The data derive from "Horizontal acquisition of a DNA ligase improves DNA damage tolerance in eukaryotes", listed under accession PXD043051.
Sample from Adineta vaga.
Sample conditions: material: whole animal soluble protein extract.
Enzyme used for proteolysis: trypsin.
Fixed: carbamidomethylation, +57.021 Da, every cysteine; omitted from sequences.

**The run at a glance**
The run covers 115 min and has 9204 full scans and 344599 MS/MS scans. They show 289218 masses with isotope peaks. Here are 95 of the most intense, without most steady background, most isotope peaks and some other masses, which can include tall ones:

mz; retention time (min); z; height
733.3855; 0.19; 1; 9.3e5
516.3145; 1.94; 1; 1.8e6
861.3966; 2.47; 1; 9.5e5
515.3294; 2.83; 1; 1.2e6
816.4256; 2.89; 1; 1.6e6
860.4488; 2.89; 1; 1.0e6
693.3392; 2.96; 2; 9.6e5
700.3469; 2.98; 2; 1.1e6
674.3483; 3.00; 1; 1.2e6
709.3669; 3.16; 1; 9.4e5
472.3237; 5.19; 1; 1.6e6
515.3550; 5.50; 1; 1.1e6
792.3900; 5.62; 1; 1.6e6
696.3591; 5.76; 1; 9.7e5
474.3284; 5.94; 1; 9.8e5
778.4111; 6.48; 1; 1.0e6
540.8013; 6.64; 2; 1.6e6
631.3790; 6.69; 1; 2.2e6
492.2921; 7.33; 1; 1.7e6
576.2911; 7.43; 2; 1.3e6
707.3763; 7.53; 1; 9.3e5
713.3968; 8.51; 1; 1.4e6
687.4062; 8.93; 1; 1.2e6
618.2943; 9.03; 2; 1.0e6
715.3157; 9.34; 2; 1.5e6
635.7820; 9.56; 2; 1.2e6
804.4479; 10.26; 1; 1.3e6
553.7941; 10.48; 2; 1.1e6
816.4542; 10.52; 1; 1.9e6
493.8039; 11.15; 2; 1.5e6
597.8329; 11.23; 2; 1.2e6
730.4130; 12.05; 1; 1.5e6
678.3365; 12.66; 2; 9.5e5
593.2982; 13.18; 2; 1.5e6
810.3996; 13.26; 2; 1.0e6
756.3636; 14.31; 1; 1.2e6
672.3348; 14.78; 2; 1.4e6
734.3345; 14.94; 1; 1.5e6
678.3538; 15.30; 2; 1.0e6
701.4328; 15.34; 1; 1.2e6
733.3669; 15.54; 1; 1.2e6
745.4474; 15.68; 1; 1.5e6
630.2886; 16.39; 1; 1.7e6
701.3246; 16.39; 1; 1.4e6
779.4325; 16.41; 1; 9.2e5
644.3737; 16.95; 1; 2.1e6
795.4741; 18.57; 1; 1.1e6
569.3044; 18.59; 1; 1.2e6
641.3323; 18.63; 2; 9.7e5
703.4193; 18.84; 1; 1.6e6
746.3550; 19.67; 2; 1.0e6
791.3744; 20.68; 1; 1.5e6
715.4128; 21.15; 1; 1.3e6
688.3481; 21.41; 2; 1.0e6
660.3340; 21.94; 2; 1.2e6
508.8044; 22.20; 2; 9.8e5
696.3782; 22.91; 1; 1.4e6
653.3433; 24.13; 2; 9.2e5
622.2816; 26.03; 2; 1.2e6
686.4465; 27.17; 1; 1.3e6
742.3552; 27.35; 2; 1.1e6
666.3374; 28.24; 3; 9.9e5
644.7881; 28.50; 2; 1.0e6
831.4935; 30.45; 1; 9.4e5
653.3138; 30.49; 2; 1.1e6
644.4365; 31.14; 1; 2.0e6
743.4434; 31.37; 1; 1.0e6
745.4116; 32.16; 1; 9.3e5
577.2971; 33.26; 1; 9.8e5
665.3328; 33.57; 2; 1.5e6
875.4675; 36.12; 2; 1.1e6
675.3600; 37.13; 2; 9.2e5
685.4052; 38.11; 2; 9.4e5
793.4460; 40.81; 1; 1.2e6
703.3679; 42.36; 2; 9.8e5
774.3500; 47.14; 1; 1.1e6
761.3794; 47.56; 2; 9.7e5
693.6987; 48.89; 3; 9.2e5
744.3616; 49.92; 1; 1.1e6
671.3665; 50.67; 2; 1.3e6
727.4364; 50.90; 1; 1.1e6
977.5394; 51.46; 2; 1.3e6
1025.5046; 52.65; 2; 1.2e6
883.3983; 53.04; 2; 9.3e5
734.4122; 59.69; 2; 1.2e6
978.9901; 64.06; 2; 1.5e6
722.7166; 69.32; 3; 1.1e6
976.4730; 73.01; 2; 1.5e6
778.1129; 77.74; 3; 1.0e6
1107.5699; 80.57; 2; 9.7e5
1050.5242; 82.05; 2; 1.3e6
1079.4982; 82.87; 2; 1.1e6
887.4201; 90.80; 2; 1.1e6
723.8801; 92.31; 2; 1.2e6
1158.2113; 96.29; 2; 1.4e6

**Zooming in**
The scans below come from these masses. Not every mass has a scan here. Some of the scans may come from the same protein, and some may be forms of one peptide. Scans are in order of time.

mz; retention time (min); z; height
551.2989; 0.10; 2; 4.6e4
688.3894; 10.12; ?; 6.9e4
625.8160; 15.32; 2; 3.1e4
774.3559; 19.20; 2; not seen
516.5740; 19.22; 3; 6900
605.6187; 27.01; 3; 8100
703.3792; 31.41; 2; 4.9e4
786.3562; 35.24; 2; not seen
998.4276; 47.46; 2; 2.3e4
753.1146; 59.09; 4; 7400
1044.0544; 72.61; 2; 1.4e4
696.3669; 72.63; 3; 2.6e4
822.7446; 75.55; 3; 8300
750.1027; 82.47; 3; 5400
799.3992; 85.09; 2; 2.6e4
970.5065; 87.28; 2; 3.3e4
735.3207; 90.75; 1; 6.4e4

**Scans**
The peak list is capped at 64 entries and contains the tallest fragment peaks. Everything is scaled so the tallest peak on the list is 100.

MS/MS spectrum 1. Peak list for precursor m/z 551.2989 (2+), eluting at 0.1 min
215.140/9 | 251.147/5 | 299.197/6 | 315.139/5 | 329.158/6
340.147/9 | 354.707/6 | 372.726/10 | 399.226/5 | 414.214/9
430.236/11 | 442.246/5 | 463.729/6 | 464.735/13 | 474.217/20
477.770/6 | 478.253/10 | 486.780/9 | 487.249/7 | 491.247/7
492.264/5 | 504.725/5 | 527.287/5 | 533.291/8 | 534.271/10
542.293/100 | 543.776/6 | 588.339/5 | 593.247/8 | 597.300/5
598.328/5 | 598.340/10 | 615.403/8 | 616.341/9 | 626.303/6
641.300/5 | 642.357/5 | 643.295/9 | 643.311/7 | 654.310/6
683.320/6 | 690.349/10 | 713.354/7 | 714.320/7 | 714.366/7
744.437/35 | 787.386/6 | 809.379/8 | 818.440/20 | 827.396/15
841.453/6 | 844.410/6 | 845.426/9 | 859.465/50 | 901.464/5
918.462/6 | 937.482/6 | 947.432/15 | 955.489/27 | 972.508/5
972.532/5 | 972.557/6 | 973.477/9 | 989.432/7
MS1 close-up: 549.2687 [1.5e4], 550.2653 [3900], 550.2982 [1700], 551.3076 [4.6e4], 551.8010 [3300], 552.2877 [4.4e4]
Candidates: {"EIDERPSKK": "95%"}
Protein: Putative rRNA methyltransferase (XAT740_LOCUS22625, A0A814V4M3, Adineta ricciae)
Explained peaks: {"215.140": "a(2)+", "299.197": "y(5)-H2O++", "340.147": "b(3)-H2O+", "372.726": "y(6)++", "430.236": "y(7)++", "477.770": "y(8)-H2O++", "478.253": "b(8)++", "486.780": "y(8)++", "542.293": "parent-H2O++", "615.403": "y(5)+", "643.311": "b(5)+", "744.437": "y(6)+", "809.379": "b(7)-H2O+", "827.396": "b(7)+", "841.453": "y(7)-H2O+", "859.465": "y(7)+", "937.482": "b(8)-H2O+", "955.489": "b(8)+", "972.557": "y(8)+"}

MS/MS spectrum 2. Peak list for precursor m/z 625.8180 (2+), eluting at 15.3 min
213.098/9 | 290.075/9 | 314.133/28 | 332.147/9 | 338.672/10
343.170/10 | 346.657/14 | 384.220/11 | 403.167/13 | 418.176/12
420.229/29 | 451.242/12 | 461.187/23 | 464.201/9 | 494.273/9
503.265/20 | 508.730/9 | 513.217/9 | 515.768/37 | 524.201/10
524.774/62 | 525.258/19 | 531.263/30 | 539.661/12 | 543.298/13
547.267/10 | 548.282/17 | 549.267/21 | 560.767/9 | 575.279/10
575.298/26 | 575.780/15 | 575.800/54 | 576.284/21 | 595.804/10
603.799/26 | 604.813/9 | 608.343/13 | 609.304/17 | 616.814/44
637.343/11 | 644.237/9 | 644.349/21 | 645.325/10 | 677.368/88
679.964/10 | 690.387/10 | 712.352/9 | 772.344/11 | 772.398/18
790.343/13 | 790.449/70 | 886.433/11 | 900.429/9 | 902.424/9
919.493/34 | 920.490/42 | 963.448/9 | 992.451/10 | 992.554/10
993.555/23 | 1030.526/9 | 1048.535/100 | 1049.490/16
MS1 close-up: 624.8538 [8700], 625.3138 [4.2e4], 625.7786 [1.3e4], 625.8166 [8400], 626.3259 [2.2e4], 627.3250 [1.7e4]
Candidates: no confident match

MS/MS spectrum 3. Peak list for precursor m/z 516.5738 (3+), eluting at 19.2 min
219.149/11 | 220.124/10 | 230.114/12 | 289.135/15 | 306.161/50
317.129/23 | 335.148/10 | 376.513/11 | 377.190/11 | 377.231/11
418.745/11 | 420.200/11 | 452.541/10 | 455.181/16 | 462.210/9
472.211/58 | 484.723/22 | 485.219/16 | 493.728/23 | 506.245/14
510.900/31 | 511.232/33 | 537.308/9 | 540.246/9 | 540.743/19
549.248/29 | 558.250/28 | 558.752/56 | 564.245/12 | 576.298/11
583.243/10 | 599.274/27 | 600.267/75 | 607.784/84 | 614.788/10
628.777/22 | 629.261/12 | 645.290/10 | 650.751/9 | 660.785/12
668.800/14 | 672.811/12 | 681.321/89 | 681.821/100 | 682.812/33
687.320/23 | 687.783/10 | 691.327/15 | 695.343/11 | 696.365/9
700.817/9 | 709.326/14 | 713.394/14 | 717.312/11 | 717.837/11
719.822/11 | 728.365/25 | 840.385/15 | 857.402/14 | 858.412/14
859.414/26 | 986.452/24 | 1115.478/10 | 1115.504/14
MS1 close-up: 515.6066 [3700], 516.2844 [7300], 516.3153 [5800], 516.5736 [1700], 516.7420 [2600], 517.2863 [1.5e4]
Candidates: {"WFVEEEKQHCR": "99%"}
Protein: Putative rRNA methyltransferase (XAT740_LOCUS22625, A0A814V4M3, Adineta ricciae)
Explained peaks: {"306.161": "a(2)+", "335.148": "y(2)+", "420.200": "y(6)-H2O++", "455.181": "y(3)-NH3+", "472.211": "y(3)+", "484.723": "y(7)-H2O++", "485.219": "y(7)-NH3++", "493.728": "y(7)++", "510.900": "parent-NH3+++", "511.232": "parent-NH3+++ iso1", "549.248": "y(8)-H2O++", "558.250": "y(8)++", "583.243": "y(4)-NH3+", "599.274": "y(9)-NH3++", "600.267": "y(4)+", "607.784": "y(9)++", "672.811": "y(10)-NH3++", "681.321": "y(10)++", "681.821": "y(10)++ iso1", "728.365": "y(5)+", "840.385": "y(6)-NH3+", "857.402": "y(6)+", "858.412": "y(6)+ iso1", "986.452": "y(7)+", "1115.478": "y(8)+"}

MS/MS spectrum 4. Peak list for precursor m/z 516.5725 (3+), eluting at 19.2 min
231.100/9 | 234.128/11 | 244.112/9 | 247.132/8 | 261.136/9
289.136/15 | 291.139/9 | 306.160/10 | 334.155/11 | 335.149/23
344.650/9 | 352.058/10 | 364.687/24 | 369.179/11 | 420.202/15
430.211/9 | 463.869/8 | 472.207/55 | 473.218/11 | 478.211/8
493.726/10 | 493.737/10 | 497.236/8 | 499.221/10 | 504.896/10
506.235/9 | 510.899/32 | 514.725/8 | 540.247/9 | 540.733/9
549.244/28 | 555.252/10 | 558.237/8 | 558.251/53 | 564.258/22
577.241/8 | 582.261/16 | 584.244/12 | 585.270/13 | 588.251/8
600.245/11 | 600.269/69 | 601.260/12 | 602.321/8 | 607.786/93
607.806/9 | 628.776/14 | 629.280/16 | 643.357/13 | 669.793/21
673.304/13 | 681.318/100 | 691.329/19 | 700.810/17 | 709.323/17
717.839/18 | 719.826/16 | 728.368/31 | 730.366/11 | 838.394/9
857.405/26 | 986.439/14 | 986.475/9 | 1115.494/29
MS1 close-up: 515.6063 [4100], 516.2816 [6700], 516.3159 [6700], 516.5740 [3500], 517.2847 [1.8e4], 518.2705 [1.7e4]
The same precursor as scan 3 and at about the same time. Recurring here: scan 3's y(5)+, y(6)+, y(7)+, y(7)++, y(8)+, y(8)++, y(9)++ and y(10)++.
Candidates: {"WFVEEEKQHCR": "99%"}
Protein: Putative rRNA methyltransferase (XAT740_LOCUS22625, A0A814V4M3, Adineta ricciae)
Explained peaks: {"306.160": "a(2)+", "334.155": "b(2)+", "335.149": "y(2)+", "364.687": "y(5)++", "420.202": "y(6)-H2O++", "472.207": "y(3)+", "493.726": "y(7)++", "510.899": "parent-NH3+++", "549.244": "y(8)-H2O++", "558.251": "y(8)++", "582.261": "y(4)-H2O+", "600.269": "y(4)+", "607.786": "y(9)++", "673.304": "b(5)-H2O+", "681.318": "y(10)++", "728.368": "y(5)+", "857.405": "y(6)+", "986.439": "y(7)+", "1115.494": "y(8)+"}

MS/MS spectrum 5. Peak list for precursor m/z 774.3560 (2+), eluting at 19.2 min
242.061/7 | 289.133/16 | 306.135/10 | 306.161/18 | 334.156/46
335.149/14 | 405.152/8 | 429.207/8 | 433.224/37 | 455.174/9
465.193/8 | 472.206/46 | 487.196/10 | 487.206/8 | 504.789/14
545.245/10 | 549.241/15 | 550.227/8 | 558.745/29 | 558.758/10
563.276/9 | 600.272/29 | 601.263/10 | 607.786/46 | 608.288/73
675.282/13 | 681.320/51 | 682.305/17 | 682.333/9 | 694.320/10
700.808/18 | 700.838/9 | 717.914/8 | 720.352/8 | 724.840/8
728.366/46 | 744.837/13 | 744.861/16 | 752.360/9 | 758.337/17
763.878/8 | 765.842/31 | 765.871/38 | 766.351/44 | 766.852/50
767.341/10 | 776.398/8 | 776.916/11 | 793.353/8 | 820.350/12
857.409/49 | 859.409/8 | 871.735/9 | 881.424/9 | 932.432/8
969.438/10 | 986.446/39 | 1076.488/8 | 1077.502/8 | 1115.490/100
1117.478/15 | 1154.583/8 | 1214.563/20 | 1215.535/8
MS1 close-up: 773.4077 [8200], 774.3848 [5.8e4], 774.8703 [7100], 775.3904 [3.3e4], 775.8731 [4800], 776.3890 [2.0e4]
Same neutral mass as scan 4, in a different charge state and at about the same time. Recurring here: scan 4's y(3)+, y(4)+, y(5)+, y(6)+, y(7)+, y(8)+, y(9)++ and y(10)++.
Candidates: {"WFVEEEKQHCR": "99%"}
Protein: Putative rRNA methyltransferase (XAT740_LOCUS22625, A0A814V4M3, Adineta ricciae)
Explained peaks: {"306.161": "a(2)+", "334.156": "b(2)+", "335.149": "y(2)+", "429.207": "y(6)++", "433.224": "b(3)+", "472.206": "y(3)+", "487.206": "VEEE internal", "549.241": "y(8)-H2O++", "600.272": "y(4)+", "607.786": "y(9)++", "681.320": "y(10)++", "728.366": "y(5)+", "765.842": "parent-NH3++", "820.350": "b(6)+", "857.409": "y(6)+", "969.438": "y(7)-NH3+", "986.446": "y(7)+", "1115.490": "y(8)+", "1214.563": "y(9)+"}

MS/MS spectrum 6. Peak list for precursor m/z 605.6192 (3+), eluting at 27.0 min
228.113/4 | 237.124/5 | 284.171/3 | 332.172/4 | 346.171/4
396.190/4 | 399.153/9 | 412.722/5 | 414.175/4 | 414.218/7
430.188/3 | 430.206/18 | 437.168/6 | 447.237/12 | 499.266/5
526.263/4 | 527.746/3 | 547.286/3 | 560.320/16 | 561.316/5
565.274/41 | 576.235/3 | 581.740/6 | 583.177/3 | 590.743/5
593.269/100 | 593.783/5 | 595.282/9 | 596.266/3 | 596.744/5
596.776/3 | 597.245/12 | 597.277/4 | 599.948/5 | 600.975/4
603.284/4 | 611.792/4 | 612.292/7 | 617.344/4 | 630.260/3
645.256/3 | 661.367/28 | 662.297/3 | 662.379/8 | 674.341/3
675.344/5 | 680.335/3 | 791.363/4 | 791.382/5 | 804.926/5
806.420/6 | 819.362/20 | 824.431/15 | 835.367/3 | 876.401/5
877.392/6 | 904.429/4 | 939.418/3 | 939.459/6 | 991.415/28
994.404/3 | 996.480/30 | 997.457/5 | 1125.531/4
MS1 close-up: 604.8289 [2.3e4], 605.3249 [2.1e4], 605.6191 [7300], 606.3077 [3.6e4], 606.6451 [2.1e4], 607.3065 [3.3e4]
Candidates: {"SREGYPEGDYTLYHK": "99%"}
Protein: Putative rRNA methyltransferase (XAT740_LOCUS22625, A0A814V4M3, Adineta ricciae)
Explained peaks: {"284.171": "y(2)+", "399.153": "PEGD internal", "412.722": "y(6)++", "414.218": "LYH internal", "430.188": "b(8)-NH3++", "430.206": "b(4)+", "437.168": "GDYT internal", "447.237": "y(3)+", "560.320": "y(4)+", "565.274": "a(5)+", "593.269": "b(5)+", "599.948": "parent-NH3+++", "603.284": "y(10)-NH3++", "611.792": "y(10)++", "661.367": "y(5)+", "806.420": "y(6)-H2O+", "819.362": "b(7)+", "824.431": "y(6)+", "939.459": "y(7)+", "991.415": "b(9)+", "996.480": "y(8)+", "1125.531": "y(9)+"}

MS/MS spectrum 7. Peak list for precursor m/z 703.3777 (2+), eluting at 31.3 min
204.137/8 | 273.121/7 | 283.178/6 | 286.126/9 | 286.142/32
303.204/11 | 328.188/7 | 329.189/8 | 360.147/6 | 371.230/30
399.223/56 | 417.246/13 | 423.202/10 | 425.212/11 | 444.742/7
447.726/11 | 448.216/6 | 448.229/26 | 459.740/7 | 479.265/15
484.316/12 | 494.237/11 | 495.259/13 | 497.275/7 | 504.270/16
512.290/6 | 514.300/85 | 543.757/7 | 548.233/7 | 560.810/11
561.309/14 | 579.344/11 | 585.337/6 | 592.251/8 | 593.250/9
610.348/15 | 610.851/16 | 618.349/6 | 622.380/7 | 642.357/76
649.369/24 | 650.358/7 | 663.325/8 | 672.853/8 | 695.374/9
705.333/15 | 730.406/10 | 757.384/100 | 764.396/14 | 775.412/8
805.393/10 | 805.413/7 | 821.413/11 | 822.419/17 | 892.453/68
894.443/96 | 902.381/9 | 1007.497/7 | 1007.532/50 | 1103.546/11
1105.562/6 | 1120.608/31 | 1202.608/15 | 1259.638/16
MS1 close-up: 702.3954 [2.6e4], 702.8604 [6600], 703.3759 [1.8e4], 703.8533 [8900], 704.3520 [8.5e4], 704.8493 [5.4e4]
Candidates: {"ADVILHDGAPNVGK": "99%"}
Protein: Putative rRNA methyltransferase (XAT740_LOCUS22625, A0A814V4M3, Adineta ricciae)
Explained peaks: {"204.137": "y(2)+", "286.142": "b(3)+", "303.204": "y(3)+", "328.188": "DVI internal", "371.230": "a(4)+", "399.223": "b(4)+", "417.246": "y(4)+", "423.202": "LHDG internal", "447.726": "y(9)++", "479.265": "ILHD internal", "495.259": "b(10)++", "497.275": "y(5)-NH3+", "504.270": "y(10)++", "514.300": "y(5)+", "543.757": "b(11)-NH3++", "560.810": "y(11)++", "561.309": "y(11)++ iso1", "585.337": "y(6)+", "610.348": "y(12)++", "610.851": "y(12)++ iso1", "642.357": "y(7)+", "649.369": "b(6)+", "757.384": "y(8)+", "764.396": "b(7)+", "821.413": "b(8)+", "892.453": "b(9)+", "894.443": "y(9)+", "1007.532": "y(10)+", "1103.546": "b(11)+", "1120.608": "y(11)+", "1202.608": "b(12)+", "1259.638": "b(13)+"}

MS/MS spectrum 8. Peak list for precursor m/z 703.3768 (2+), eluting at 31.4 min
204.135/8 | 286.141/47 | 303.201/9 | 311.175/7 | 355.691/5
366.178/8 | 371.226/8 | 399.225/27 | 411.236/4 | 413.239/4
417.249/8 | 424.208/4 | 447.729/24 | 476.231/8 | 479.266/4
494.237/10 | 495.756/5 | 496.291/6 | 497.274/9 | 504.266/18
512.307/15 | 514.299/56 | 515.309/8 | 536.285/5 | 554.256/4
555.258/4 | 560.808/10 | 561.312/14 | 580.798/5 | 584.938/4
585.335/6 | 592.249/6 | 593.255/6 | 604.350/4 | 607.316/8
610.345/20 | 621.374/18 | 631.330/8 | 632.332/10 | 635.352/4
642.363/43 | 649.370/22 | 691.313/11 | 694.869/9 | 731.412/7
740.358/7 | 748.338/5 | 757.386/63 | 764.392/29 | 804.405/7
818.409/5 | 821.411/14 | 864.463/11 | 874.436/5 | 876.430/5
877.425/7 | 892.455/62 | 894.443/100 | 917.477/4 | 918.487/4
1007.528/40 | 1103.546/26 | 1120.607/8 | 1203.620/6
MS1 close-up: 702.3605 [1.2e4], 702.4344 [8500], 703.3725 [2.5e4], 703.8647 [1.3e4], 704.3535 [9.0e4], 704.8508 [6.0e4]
The same precursor as scan 7 and at about the same time. Shared peaks include that scan's y(8)+, y(9)+, y(9)++, y(10)+, y(10)++, y(11)+, y(11)++ and y(12)++.
Candidates: {"ADVILHDGAPNVGK": "99%"}
Protein: Putative rRNA methyltransferase (XAT740_LOCUS22625, A0A814V4M3, Adineta ricciae)
Explained peaks: {"204.135": "y(2)+", "286.141": "b(3)+", "303.201": "y(3)+", "366.178": "LHD internal", "371.226": "a(4)+", "399.225": "b(4)+", "417.249": "y(4)+", "447.729": "y(9)++", "495.756": "y(10)-NH3++", "497.274": "y(5)-NH3+", "504.266": "y(10)++", "512.307": "b(5)+", "514.299": "y(5)+", "560.808": "y(11)++", "585.335": "y(6)+", "610.345": "y(12)++", "621.374": "a(6)+", "642.363": "y(7)+", "649.370": "b(6)+", "694.869": "parent-NH3++", "740.358": "y(8)-NH3+", "757.386": "y(8)+", "764.392": "b(7)+", "821.411": "b(8)+", "864.463": "a(9)+", "874.436": "b(9)-H2O+", "876.430": "y(9)-H2O+", "877.425": "y(9)-NH3+", "892.455": "b(9)+", "894.443": "y(9)+", "1007.528": "y(10)+", "1103.546": "b(11)+", "1120.607": "y(11)+"}

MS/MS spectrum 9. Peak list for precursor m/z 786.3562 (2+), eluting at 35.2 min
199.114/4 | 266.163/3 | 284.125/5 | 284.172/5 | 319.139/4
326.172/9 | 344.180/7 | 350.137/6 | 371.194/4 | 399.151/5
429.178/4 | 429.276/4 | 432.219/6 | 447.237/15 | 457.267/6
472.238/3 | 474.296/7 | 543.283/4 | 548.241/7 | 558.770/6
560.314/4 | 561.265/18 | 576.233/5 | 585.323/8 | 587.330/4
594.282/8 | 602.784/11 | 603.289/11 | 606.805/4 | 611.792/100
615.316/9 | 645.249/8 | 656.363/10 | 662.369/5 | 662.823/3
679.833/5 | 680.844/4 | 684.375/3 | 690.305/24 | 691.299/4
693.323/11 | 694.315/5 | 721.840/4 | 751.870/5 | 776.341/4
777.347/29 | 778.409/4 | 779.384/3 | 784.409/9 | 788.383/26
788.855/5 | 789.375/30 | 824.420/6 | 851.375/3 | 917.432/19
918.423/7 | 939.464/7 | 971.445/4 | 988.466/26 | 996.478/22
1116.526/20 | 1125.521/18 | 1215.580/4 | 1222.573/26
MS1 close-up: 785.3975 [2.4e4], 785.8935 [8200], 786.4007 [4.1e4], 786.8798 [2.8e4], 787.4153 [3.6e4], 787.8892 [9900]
Relative to scan 6, the neutral mass is about 243.14 Da lighter. Recurring here: scan 6's y(2)+, y(3)+, y(4)+, y(6)+, y(7)+, y(8)+, y(9)+ and y(10)++. Shifted by that mass: scan 6's b(5)+ to 350.137 (b(3)+ here), b(7)+ to 576.233 (b(5)+ here).
Candidates: {"EGYPEGDYTLYHK": "99%"}
Protein: Putative rRNA methyltransferase (XAT740_LOCUS22625, A0A814V4M3, Adineta ricciae)
Explained peaks: {"266.163": "y(2)-H2O+", "284.125": "PEG internal", "284.172": "y(2)+", "350.137": "b(3)+", "399.151": "PEGD internal", "429.178": "b(4)-H2O+", "447.237": "y(3)+", "543.283": "y(4)-NH3+", "560.314": "y(4)+", "576.233": "b(5)+", "602.784": "y(10)-H2O++", "603.289": "y(10)-NH3++", "611.792": "y(10)++", "693.323": "y(11)++", "721.840": "y(12)++", "777.347": "parent-H2O++", "824.420": "y(6)+", "939.464": "y(7)+", "996.478": "y(8)+", "1125.521": "y(9)+", "1222.573": "y(10)+"}

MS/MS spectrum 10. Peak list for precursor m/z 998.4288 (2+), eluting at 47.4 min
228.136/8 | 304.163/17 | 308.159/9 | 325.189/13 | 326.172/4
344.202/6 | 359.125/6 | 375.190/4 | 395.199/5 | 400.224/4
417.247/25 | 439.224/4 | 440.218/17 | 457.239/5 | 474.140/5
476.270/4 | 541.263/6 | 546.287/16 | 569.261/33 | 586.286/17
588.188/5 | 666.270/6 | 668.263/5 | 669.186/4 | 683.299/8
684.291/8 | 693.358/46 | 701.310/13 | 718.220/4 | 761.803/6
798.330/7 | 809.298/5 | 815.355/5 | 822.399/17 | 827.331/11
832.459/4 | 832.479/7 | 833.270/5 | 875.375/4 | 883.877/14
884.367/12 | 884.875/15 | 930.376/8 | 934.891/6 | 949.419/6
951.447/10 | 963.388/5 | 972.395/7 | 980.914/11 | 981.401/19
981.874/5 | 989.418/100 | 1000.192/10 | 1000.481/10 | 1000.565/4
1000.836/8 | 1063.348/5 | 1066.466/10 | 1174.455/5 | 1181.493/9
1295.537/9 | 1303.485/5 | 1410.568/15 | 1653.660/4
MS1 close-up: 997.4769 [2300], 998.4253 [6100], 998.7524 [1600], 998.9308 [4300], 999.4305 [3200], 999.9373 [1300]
Candidates: not identified

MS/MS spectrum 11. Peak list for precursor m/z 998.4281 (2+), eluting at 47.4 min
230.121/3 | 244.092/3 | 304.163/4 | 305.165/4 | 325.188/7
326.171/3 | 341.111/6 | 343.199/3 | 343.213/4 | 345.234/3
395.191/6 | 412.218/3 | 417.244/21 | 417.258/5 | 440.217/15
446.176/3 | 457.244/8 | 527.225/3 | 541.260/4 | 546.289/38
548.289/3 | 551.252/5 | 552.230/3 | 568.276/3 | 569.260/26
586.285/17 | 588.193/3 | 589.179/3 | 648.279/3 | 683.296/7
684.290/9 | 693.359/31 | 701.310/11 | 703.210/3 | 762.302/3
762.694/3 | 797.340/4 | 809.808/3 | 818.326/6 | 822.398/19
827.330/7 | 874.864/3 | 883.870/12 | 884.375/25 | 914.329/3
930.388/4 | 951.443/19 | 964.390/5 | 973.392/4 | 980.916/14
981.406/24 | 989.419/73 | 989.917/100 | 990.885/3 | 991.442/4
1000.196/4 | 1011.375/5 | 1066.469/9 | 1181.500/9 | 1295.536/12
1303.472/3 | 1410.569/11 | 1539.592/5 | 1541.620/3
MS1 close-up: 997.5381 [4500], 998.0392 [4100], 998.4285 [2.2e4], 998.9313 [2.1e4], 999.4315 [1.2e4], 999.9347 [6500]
Candidates: no confident match

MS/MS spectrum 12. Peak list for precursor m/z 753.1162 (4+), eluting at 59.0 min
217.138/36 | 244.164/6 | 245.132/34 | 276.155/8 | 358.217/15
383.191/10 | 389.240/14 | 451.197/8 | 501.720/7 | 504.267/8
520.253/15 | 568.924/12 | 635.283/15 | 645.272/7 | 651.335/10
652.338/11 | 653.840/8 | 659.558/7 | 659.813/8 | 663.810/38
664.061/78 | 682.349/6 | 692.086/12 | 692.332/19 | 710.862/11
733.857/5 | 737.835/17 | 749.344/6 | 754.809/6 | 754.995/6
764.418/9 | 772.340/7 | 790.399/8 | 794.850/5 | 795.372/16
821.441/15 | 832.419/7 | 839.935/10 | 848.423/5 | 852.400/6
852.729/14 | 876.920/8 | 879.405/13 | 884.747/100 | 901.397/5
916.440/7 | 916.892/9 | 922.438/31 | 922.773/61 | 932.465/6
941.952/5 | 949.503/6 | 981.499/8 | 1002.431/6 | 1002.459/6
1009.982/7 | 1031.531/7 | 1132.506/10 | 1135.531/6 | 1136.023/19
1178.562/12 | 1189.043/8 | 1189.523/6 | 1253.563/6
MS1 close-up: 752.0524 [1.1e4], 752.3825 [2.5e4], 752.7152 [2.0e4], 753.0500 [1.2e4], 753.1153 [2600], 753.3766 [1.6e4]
Candidates: no confident match

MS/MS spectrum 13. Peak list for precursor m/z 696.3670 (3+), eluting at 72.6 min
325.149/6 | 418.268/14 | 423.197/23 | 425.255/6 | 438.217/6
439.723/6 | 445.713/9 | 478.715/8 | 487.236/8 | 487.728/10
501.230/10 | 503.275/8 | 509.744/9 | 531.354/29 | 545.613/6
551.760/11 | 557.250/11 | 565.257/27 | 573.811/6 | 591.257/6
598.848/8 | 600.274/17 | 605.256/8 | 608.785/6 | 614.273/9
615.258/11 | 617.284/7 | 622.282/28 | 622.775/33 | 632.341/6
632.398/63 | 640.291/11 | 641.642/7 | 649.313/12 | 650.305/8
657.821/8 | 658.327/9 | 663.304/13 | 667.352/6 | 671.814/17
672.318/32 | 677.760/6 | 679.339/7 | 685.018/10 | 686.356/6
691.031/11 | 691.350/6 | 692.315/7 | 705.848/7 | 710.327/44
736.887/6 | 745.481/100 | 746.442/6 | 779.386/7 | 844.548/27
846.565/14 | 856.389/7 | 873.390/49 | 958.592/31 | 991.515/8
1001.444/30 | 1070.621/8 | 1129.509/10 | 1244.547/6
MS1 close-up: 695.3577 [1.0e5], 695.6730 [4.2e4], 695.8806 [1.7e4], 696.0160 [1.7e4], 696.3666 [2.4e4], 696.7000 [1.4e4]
Candidates: {"SWIHDAYQQNVLTLSALK": "99%"}
Protein: a variant or close relative of Putative rRNA methyltransferase (XAT740_LOCUS22625, A0A814V4M3, Adineta ricciae)
Explained peaks: {"418.268": "y(4)+", "501.230": "b(8)++", "531.354": "y(5)+", "565.257": "b(9)++", "598.848": "y(11)-H2O++", "622.282": "b(10)++", "632.398": "y(6)+", "663.304": "b(11)-NH3++", "671.814": "b(11)++", "692.315": "b(6)-H2O+", "710.327": "b(6)+", "745.481": "y(7)+", "844.548": "y(8)+", "873.390": "b(7)+", "958.592": "y(9)+", "1001.444": "b(8)+", "1129.509": "b(9)+"}

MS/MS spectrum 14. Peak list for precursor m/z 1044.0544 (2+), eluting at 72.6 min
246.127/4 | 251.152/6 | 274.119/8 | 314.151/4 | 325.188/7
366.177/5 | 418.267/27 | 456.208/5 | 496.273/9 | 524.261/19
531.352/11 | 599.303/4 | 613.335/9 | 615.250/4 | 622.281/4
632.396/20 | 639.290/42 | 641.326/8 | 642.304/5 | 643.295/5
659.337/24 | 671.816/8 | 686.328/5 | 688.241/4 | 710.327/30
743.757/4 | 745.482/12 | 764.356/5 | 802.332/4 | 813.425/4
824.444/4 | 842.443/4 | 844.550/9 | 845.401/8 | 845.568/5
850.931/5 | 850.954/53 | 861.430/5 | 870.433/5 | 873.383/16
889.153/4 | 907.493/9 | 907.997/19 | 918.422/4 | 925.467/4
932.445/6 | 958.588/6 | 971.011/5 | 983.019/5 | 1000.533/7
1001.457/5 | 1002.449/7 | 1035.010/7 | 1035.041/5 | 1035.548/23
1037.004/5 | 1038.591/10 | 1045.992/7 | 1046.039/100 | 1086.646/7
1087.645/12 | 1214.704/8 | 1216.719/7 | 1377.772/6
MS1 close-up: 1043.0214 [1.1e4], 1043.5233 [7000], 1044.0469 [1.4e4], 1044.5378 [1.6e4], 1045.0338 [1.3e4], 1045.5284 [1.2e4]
The same neutral mass as scan 13, at another charge and at about the same time. The peaks in common include that scan's b(10)++, b(11)++, y(4)+, y(5)+, y(6)+, y(7)+, y(8)+ and y(9)+.
Candidates: {"SWIHDAYQQNVLTLSALK": "99%"}
Protein: a variant or close relative of Putative rRNA methyltransferase (XAT740_LOCUS22625, A0A814V4M3, Adineta ricciae)
Explained peaks: {"246.127": "a(2)+", "251.152": "IH internal", "274.119": "b(2)+", "366.177": "IHD internal", "418.267": "y(4)+", "524.261": "b(4)+", "531.352": "y(5)+", "622.281": "b(10)++", "632.396": "y(6)+", "639.290": "b(5)+", "671.816": "b(11)++", "710.327": "b(6)+", "745.482": "y(7)+", "842.443": "y(15)-NH3++", "844.550": "y(8)+", "850.954": "y(15)++", "870.433": "b(15)-NH3++", "873.383": "b(7)+", "907.493": "y(16)++", "907.997": "y(16)++ iso1", "958.588": "y(9)+", "971.011": "b(17)++", "1000.533": "y(17)++", "1001.457": "b(8)+", "1035.041": "parent-H2O++", "1035.548": "parent-NH3++", "1086.646": "y(10)+", "1214.704": "y(11)+", "1377.772": "y(12)+"}

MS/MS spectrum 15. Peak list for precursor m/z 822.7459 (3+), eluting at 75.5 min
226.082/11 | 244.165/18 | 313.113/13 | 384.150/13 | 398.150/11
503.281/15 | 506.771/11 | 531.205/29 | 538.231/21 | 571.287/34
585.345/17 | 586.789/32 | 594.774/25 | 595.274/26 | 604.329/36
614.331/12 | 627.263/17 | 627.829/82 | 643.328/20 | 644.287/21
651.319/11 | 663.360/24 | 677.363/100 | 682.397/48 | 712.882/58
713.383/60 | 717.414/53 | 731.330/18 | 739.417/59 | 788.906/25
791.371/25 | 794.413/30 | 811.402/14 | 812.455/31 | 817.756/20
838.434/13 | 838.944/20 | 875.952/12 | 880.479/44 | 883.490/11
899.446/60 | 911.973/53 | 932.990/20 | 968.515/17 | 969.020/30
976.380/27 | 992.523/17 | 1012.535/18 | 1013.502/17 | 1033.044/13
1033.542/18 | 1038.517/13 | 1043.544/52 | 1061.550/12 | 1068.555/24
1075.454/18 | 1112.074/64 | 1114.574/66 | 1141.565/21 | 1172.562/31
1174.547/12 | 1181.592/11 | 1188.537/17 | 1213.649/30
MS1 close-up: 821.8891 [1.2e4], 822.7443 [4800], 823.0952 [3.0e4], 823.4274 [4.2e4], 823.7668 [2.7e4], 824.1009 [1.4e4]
Candidates: {"NESAEIFVICSGYLAPDKIDPK": "90%"}
Protein: a variant or close relative of Putative rRNA methyltransferase (XAT740_LOCUS22625, A0A814V4M3, Adineta ricciae)
Explained peaks: {"226.082": "b(2)-H2O+", "244.165": "y(2)+", "313.113": "b(3)-H2O+", "384.150": "b(4)-H2O+", "531.205": "b(5)+", "627.263": "b(6)-NH3+", "644.287": "b(6)+", "788.906": "y(14)++", "812.455": "y(7)+", "838.434": "y(15)++", "883.490": "y(8)+", "911.973": "y(16)++", "968.515": "y(17)++", "969.020": "y(17)++ iso1", "1033.044": "y(18)++", "1033.542": "y(18)++ iso1", "1068.555": "y(19)++", "1112.074": "y(20)++"}

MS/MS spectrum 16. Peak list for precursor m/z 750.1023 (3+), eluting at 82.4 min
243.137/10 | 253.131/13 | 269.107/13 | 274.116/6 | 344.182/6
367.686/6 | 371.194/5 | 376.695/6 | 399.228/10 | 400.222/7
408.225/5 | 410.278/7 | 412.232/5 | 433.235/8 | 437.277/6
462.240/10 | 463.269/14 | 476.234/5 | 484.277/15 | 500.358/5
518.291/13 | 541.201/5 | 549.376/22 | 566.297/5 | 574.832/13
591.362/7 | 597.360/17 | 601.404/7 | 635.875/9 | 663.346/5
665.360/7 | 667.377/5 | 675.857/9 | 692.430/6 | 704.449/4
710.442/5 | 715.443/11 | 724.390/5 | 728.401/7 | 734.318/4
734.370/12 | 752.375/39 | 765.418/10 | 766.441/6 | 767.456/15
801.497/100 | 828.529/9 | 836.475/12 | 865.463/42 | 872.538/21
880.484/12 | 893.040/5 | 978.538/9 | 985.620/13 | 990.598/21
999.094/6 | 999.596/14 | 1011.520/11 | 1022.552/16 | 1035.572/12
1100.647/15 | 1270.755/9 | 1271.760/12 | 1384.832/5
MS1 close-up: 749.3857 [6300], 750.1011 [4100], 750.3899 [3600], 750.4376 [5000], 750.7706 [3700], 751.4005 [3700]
Candidates: {"HMPISSLIIGVDLAPIKPIPH": "90%"}
Protein: a variant or close relative of Putative rRNA methyltransferase (XAT740_LOCUS22625, A0A814V4M3, Adineta ricciae)
Explained peaks: {"253.131": "y(2)+", "269.107": "b(2)+", "410.278": "APIK internal", "463.269": "y(4)+", "549.376": "PIKPI internal", "574.832": "b(11)++", "591.362": "y(5)+", "704.449": "y(6)+", "801.497": "y(7)+", "872.538": "y(8)+", "985.620": "y(9)+", "990.598": "y(19)++", "1100.647": "y(10)+"}

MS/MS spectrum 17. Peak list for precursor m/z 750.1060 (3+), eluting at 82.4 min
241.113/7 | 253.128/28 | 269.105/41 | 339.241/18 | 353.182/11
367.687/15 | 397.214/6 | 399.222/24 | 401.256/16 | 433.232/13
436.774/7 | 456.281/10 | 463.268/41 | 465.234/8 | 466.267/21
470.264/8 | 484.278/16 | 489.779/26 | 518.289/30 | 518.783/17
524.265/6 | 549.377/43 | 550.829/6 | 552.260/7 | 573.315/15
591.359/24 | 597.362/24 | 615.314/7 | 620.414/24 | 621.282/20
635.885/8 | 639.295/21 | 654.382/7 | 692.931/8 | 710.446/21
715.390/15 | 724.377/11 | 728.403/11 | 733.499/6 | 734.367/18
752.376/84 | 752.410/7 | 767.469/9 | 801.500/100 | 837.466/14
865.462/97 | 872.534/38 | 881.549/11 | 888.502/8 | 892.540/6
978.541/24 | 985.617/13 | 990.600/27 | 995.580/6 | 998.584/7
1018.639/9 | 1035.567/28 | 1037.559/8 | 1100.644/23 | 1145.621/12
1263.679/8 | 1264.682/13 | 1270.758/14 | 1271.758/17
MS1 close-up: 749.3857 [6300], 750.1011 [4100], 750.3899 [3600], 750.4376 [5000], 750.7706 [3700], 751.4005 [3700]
The same precursor as scan 16 and at about the same time. The peaks in common include that scan's y(2)+, y(4)+, y(5)+, y(7)+, y(8)+, y(9)+, y(10)+ and y(19)++.
Candidates: {"HMPISSLIIGVDLAPIKPIPH": "90%"}
Protein: a variant or close relative of Putative rRNA methyltransferase (XAT740_LOCUS22625, A0A814V4M3, Adineta ricciae)
Explained peaks: {"241.113": "a(2)+", "253.128": "y(2)+", "269.105": "b(2)+", "339.241": "PIK internal", "399.222": "VDLA internal", "401.256": "y(7)++", "436.774": "y(8)++", "463.268": "y(4)+", "549.377": "PIKPI internal", "550.829": "y(10)++", "591.359": "y(5)+", "715.390": "b(14)-H2O++", "801.500": "y(7)+", "872.534": "y(8)+", "985.617": "y(9)+", "990.600": "y(19)++", "998.584": "b(19)++", "1100.644": "y(10)+", "1263.679": "b(12)+"}

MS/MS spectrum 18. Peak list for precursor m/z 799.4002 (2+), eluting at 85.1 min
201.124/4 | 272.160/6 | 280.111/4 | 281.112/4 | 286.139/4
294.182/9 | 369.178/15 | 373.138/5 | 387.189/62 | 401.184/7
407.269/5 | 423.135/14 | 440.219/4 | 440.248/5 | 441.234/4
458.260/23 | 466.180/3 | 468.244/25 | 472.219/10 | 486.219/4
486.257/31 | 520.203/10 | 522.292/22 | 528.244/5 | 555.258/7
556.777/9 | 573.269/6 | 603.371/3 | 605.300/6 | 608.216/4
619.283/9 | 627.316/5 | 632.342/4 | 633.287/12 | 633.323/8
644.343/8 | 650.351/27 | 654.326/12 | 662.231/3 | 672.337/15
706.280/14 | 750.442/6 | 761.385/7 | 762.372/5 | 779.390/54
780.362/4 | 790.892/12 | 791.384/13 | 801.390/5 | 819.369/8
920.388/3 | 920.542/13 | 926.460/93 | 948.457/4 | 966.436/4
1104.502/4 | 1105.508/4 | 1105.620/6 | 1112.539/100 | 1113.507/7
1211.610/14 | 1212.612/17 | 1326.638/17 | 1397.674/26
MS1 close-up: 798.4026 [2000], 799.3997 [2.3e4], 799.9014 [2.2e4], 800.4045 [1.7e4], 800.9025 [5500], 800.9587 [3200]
Candidates: {"TVADVWFEQDIFK": "99%"}
Protein: Putative rRNA methyltransferase (XAT740_LOCUS22625, A0A814V4M3, Adineta ricciae)
Explained peaks: {"201.124": "b(2)+", "272.160": "b(3)+", "286.139": "VAD internal", "294.182": "y(2)+", "369.178": "b(4)-H2O+", "373.138": "EQD internal", "387.189": "b(4)+", "401.184": "DVW internal", "407.269": "y(3)+", "458.260": "a(5)+", "468.244": "b(5)-H2O+", "472.219": "ADVW internal", "486.219": "EQDI internal", "486.257": "b(5)+", "520.203": "FEQD internal", "522.292": "y(4)+", "556.777": "y(8)++", "632.342": "y(5)-H2O+", "633.323": "y(5)-NH3+", "644.343": "a(6)+", "650.351": "y(5)+", "654.326": "b(6)-H2O+", "672.337": "b(6)+", "761.385": "y(6)-H2O+", "762.372": "y(6)-NH3+", "779.390": "y(6)+", "790.892": "parent-NH3++", "801.390": "b(7)-H2O+", "926.460": "y(7)+", "948.457": "b(8)+", "1112.539": "y(8)+", "1211.610": "y(9)+", "1212.612": "y(9)+ iso1", "1326.638": "y(10)+", "1397.674": "y(11)+"}

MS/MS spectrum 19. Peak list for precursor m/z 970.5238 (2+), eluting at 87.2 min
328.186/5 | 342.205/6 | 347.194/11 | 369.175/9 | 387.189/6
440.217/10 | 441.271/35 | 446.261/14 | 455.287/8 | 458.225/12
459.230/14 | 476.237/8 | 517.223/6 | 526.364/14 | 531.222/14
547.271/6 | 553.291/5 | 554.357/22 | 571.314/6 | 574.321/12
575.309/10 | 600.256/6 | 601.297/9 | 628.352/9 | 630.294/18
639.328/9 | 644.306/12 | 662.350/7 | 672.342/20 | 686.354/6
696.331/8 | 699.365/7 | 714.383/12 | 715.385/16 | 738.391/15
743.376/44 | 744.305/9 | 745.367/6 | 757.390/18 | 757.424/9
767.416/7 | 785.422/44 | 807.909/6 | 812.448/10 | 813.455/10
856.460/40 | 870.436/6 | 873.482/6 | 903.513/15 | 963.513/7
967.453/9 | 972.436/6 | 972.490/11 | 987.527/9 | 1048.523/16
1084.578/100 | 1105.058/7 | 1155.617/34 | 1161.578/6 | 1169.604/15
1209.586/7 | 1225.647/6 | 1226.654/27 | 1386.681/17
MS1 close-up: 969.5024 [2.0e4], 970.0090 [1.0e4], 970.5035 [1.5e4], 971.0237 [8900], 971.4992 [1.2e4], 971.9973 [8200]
Candidates: {"VLIDLCAAPGGWLQVAEK": "99%"}
Protein: Putative rRNA methyltransferase (XAT740_LOCUS22625, A0A814V4M3, Adineta ricciae)
Explained peaks: {"342.205": "LID internal", "347.194": "y(3)+", "441.271": "b(4)+", "446.261": "y(4)+", "455.287": "LIDL internal", "526.364": "a(5)+", "554.357": "b(5)+", "574.321": "y(5)+", "639.328": "PGGWLQ internal", "714.383": "b(6)+", "757.424": "a(7)+", "767.416": "b(7)-H2O+", "785.422": "b(7)+", "807.909": "y(15)++", "856.460": "b(8)+", "873.482": "y(7)+", "987.527": "y(9)+", "1084.578": "y(10)+", "1155.617": "y(11)+", "1226.654": "y(12)+", "1386.681": "y(13)+"}

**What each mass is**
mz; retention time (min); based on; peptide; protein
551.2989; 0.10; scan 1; EIDERPSKK; Putative rRNA methyltransferase (A0A814V4M3)
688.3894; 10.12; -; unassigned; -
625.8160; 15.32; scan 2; unassigned; -
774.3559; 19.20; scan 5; WFVEEEKQHCR; Putative rRNA methyltransferase (A0A814V4M3)
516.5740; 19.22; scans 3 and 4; WFVEEEKQHCR; Putative rRNA methyltransferase (A0A814V4M3)
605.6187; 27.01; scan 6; SREGYPEGDYTLYHK; Putative rRNA methyltransferase (A0A814V4M3)
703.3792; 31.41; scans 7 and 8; ADVILHDGAPNVGK; Putative rRNA methyltransferase (A0A814V4M3)
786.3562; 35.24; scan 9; EGYPEGDYTLYHK; Putative rRNA methyltransferase (A0A814V4M3)
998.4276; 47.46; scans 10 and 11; unassigned; -
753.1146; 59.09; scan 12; unassigned; -
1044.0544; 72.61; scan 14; SWIHDAYQQNVLTLSALK; a variant or close relative of Putative rRNA methyltransferase (A0A814V4M3)
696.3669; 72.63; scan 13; SWIHDAYQQNVLTLSALK; a variant or close relative of Putative rRNA methyltransferase (A0A814V4M3)
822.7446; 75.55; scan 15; NESAEIFVICSGYLAPDKIDPK; a variant or close relative of Putative rRNA methyltransferase (A0A814V4M3)
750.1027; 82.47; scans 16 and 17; HMPISSLIIGVDLAPIKPIPH; a variant or close relative of Putative rRNA methyltransferase (A0A814V4M3)
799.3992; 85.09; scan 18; TVADVWFEQDIFK; Putative rRNA methyltransferase (A0A814V4M3)
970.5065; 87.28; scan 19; VLIDLCAAPGGWLQVAEK; Putative rRNA methyltransferase (A0A814V4M3)
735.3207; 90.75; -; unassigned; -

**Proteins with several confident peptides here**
- Scans 1, 3, 4, 5, 6, 7, 8, 9, 13, 14, 15, 16, 17, 18 and 19: 10 peptides of Putative rRNA methyltransferase (XAT740_LOCUS22625, A0A814V4M3, Adineta ricciae) or of its close relatives.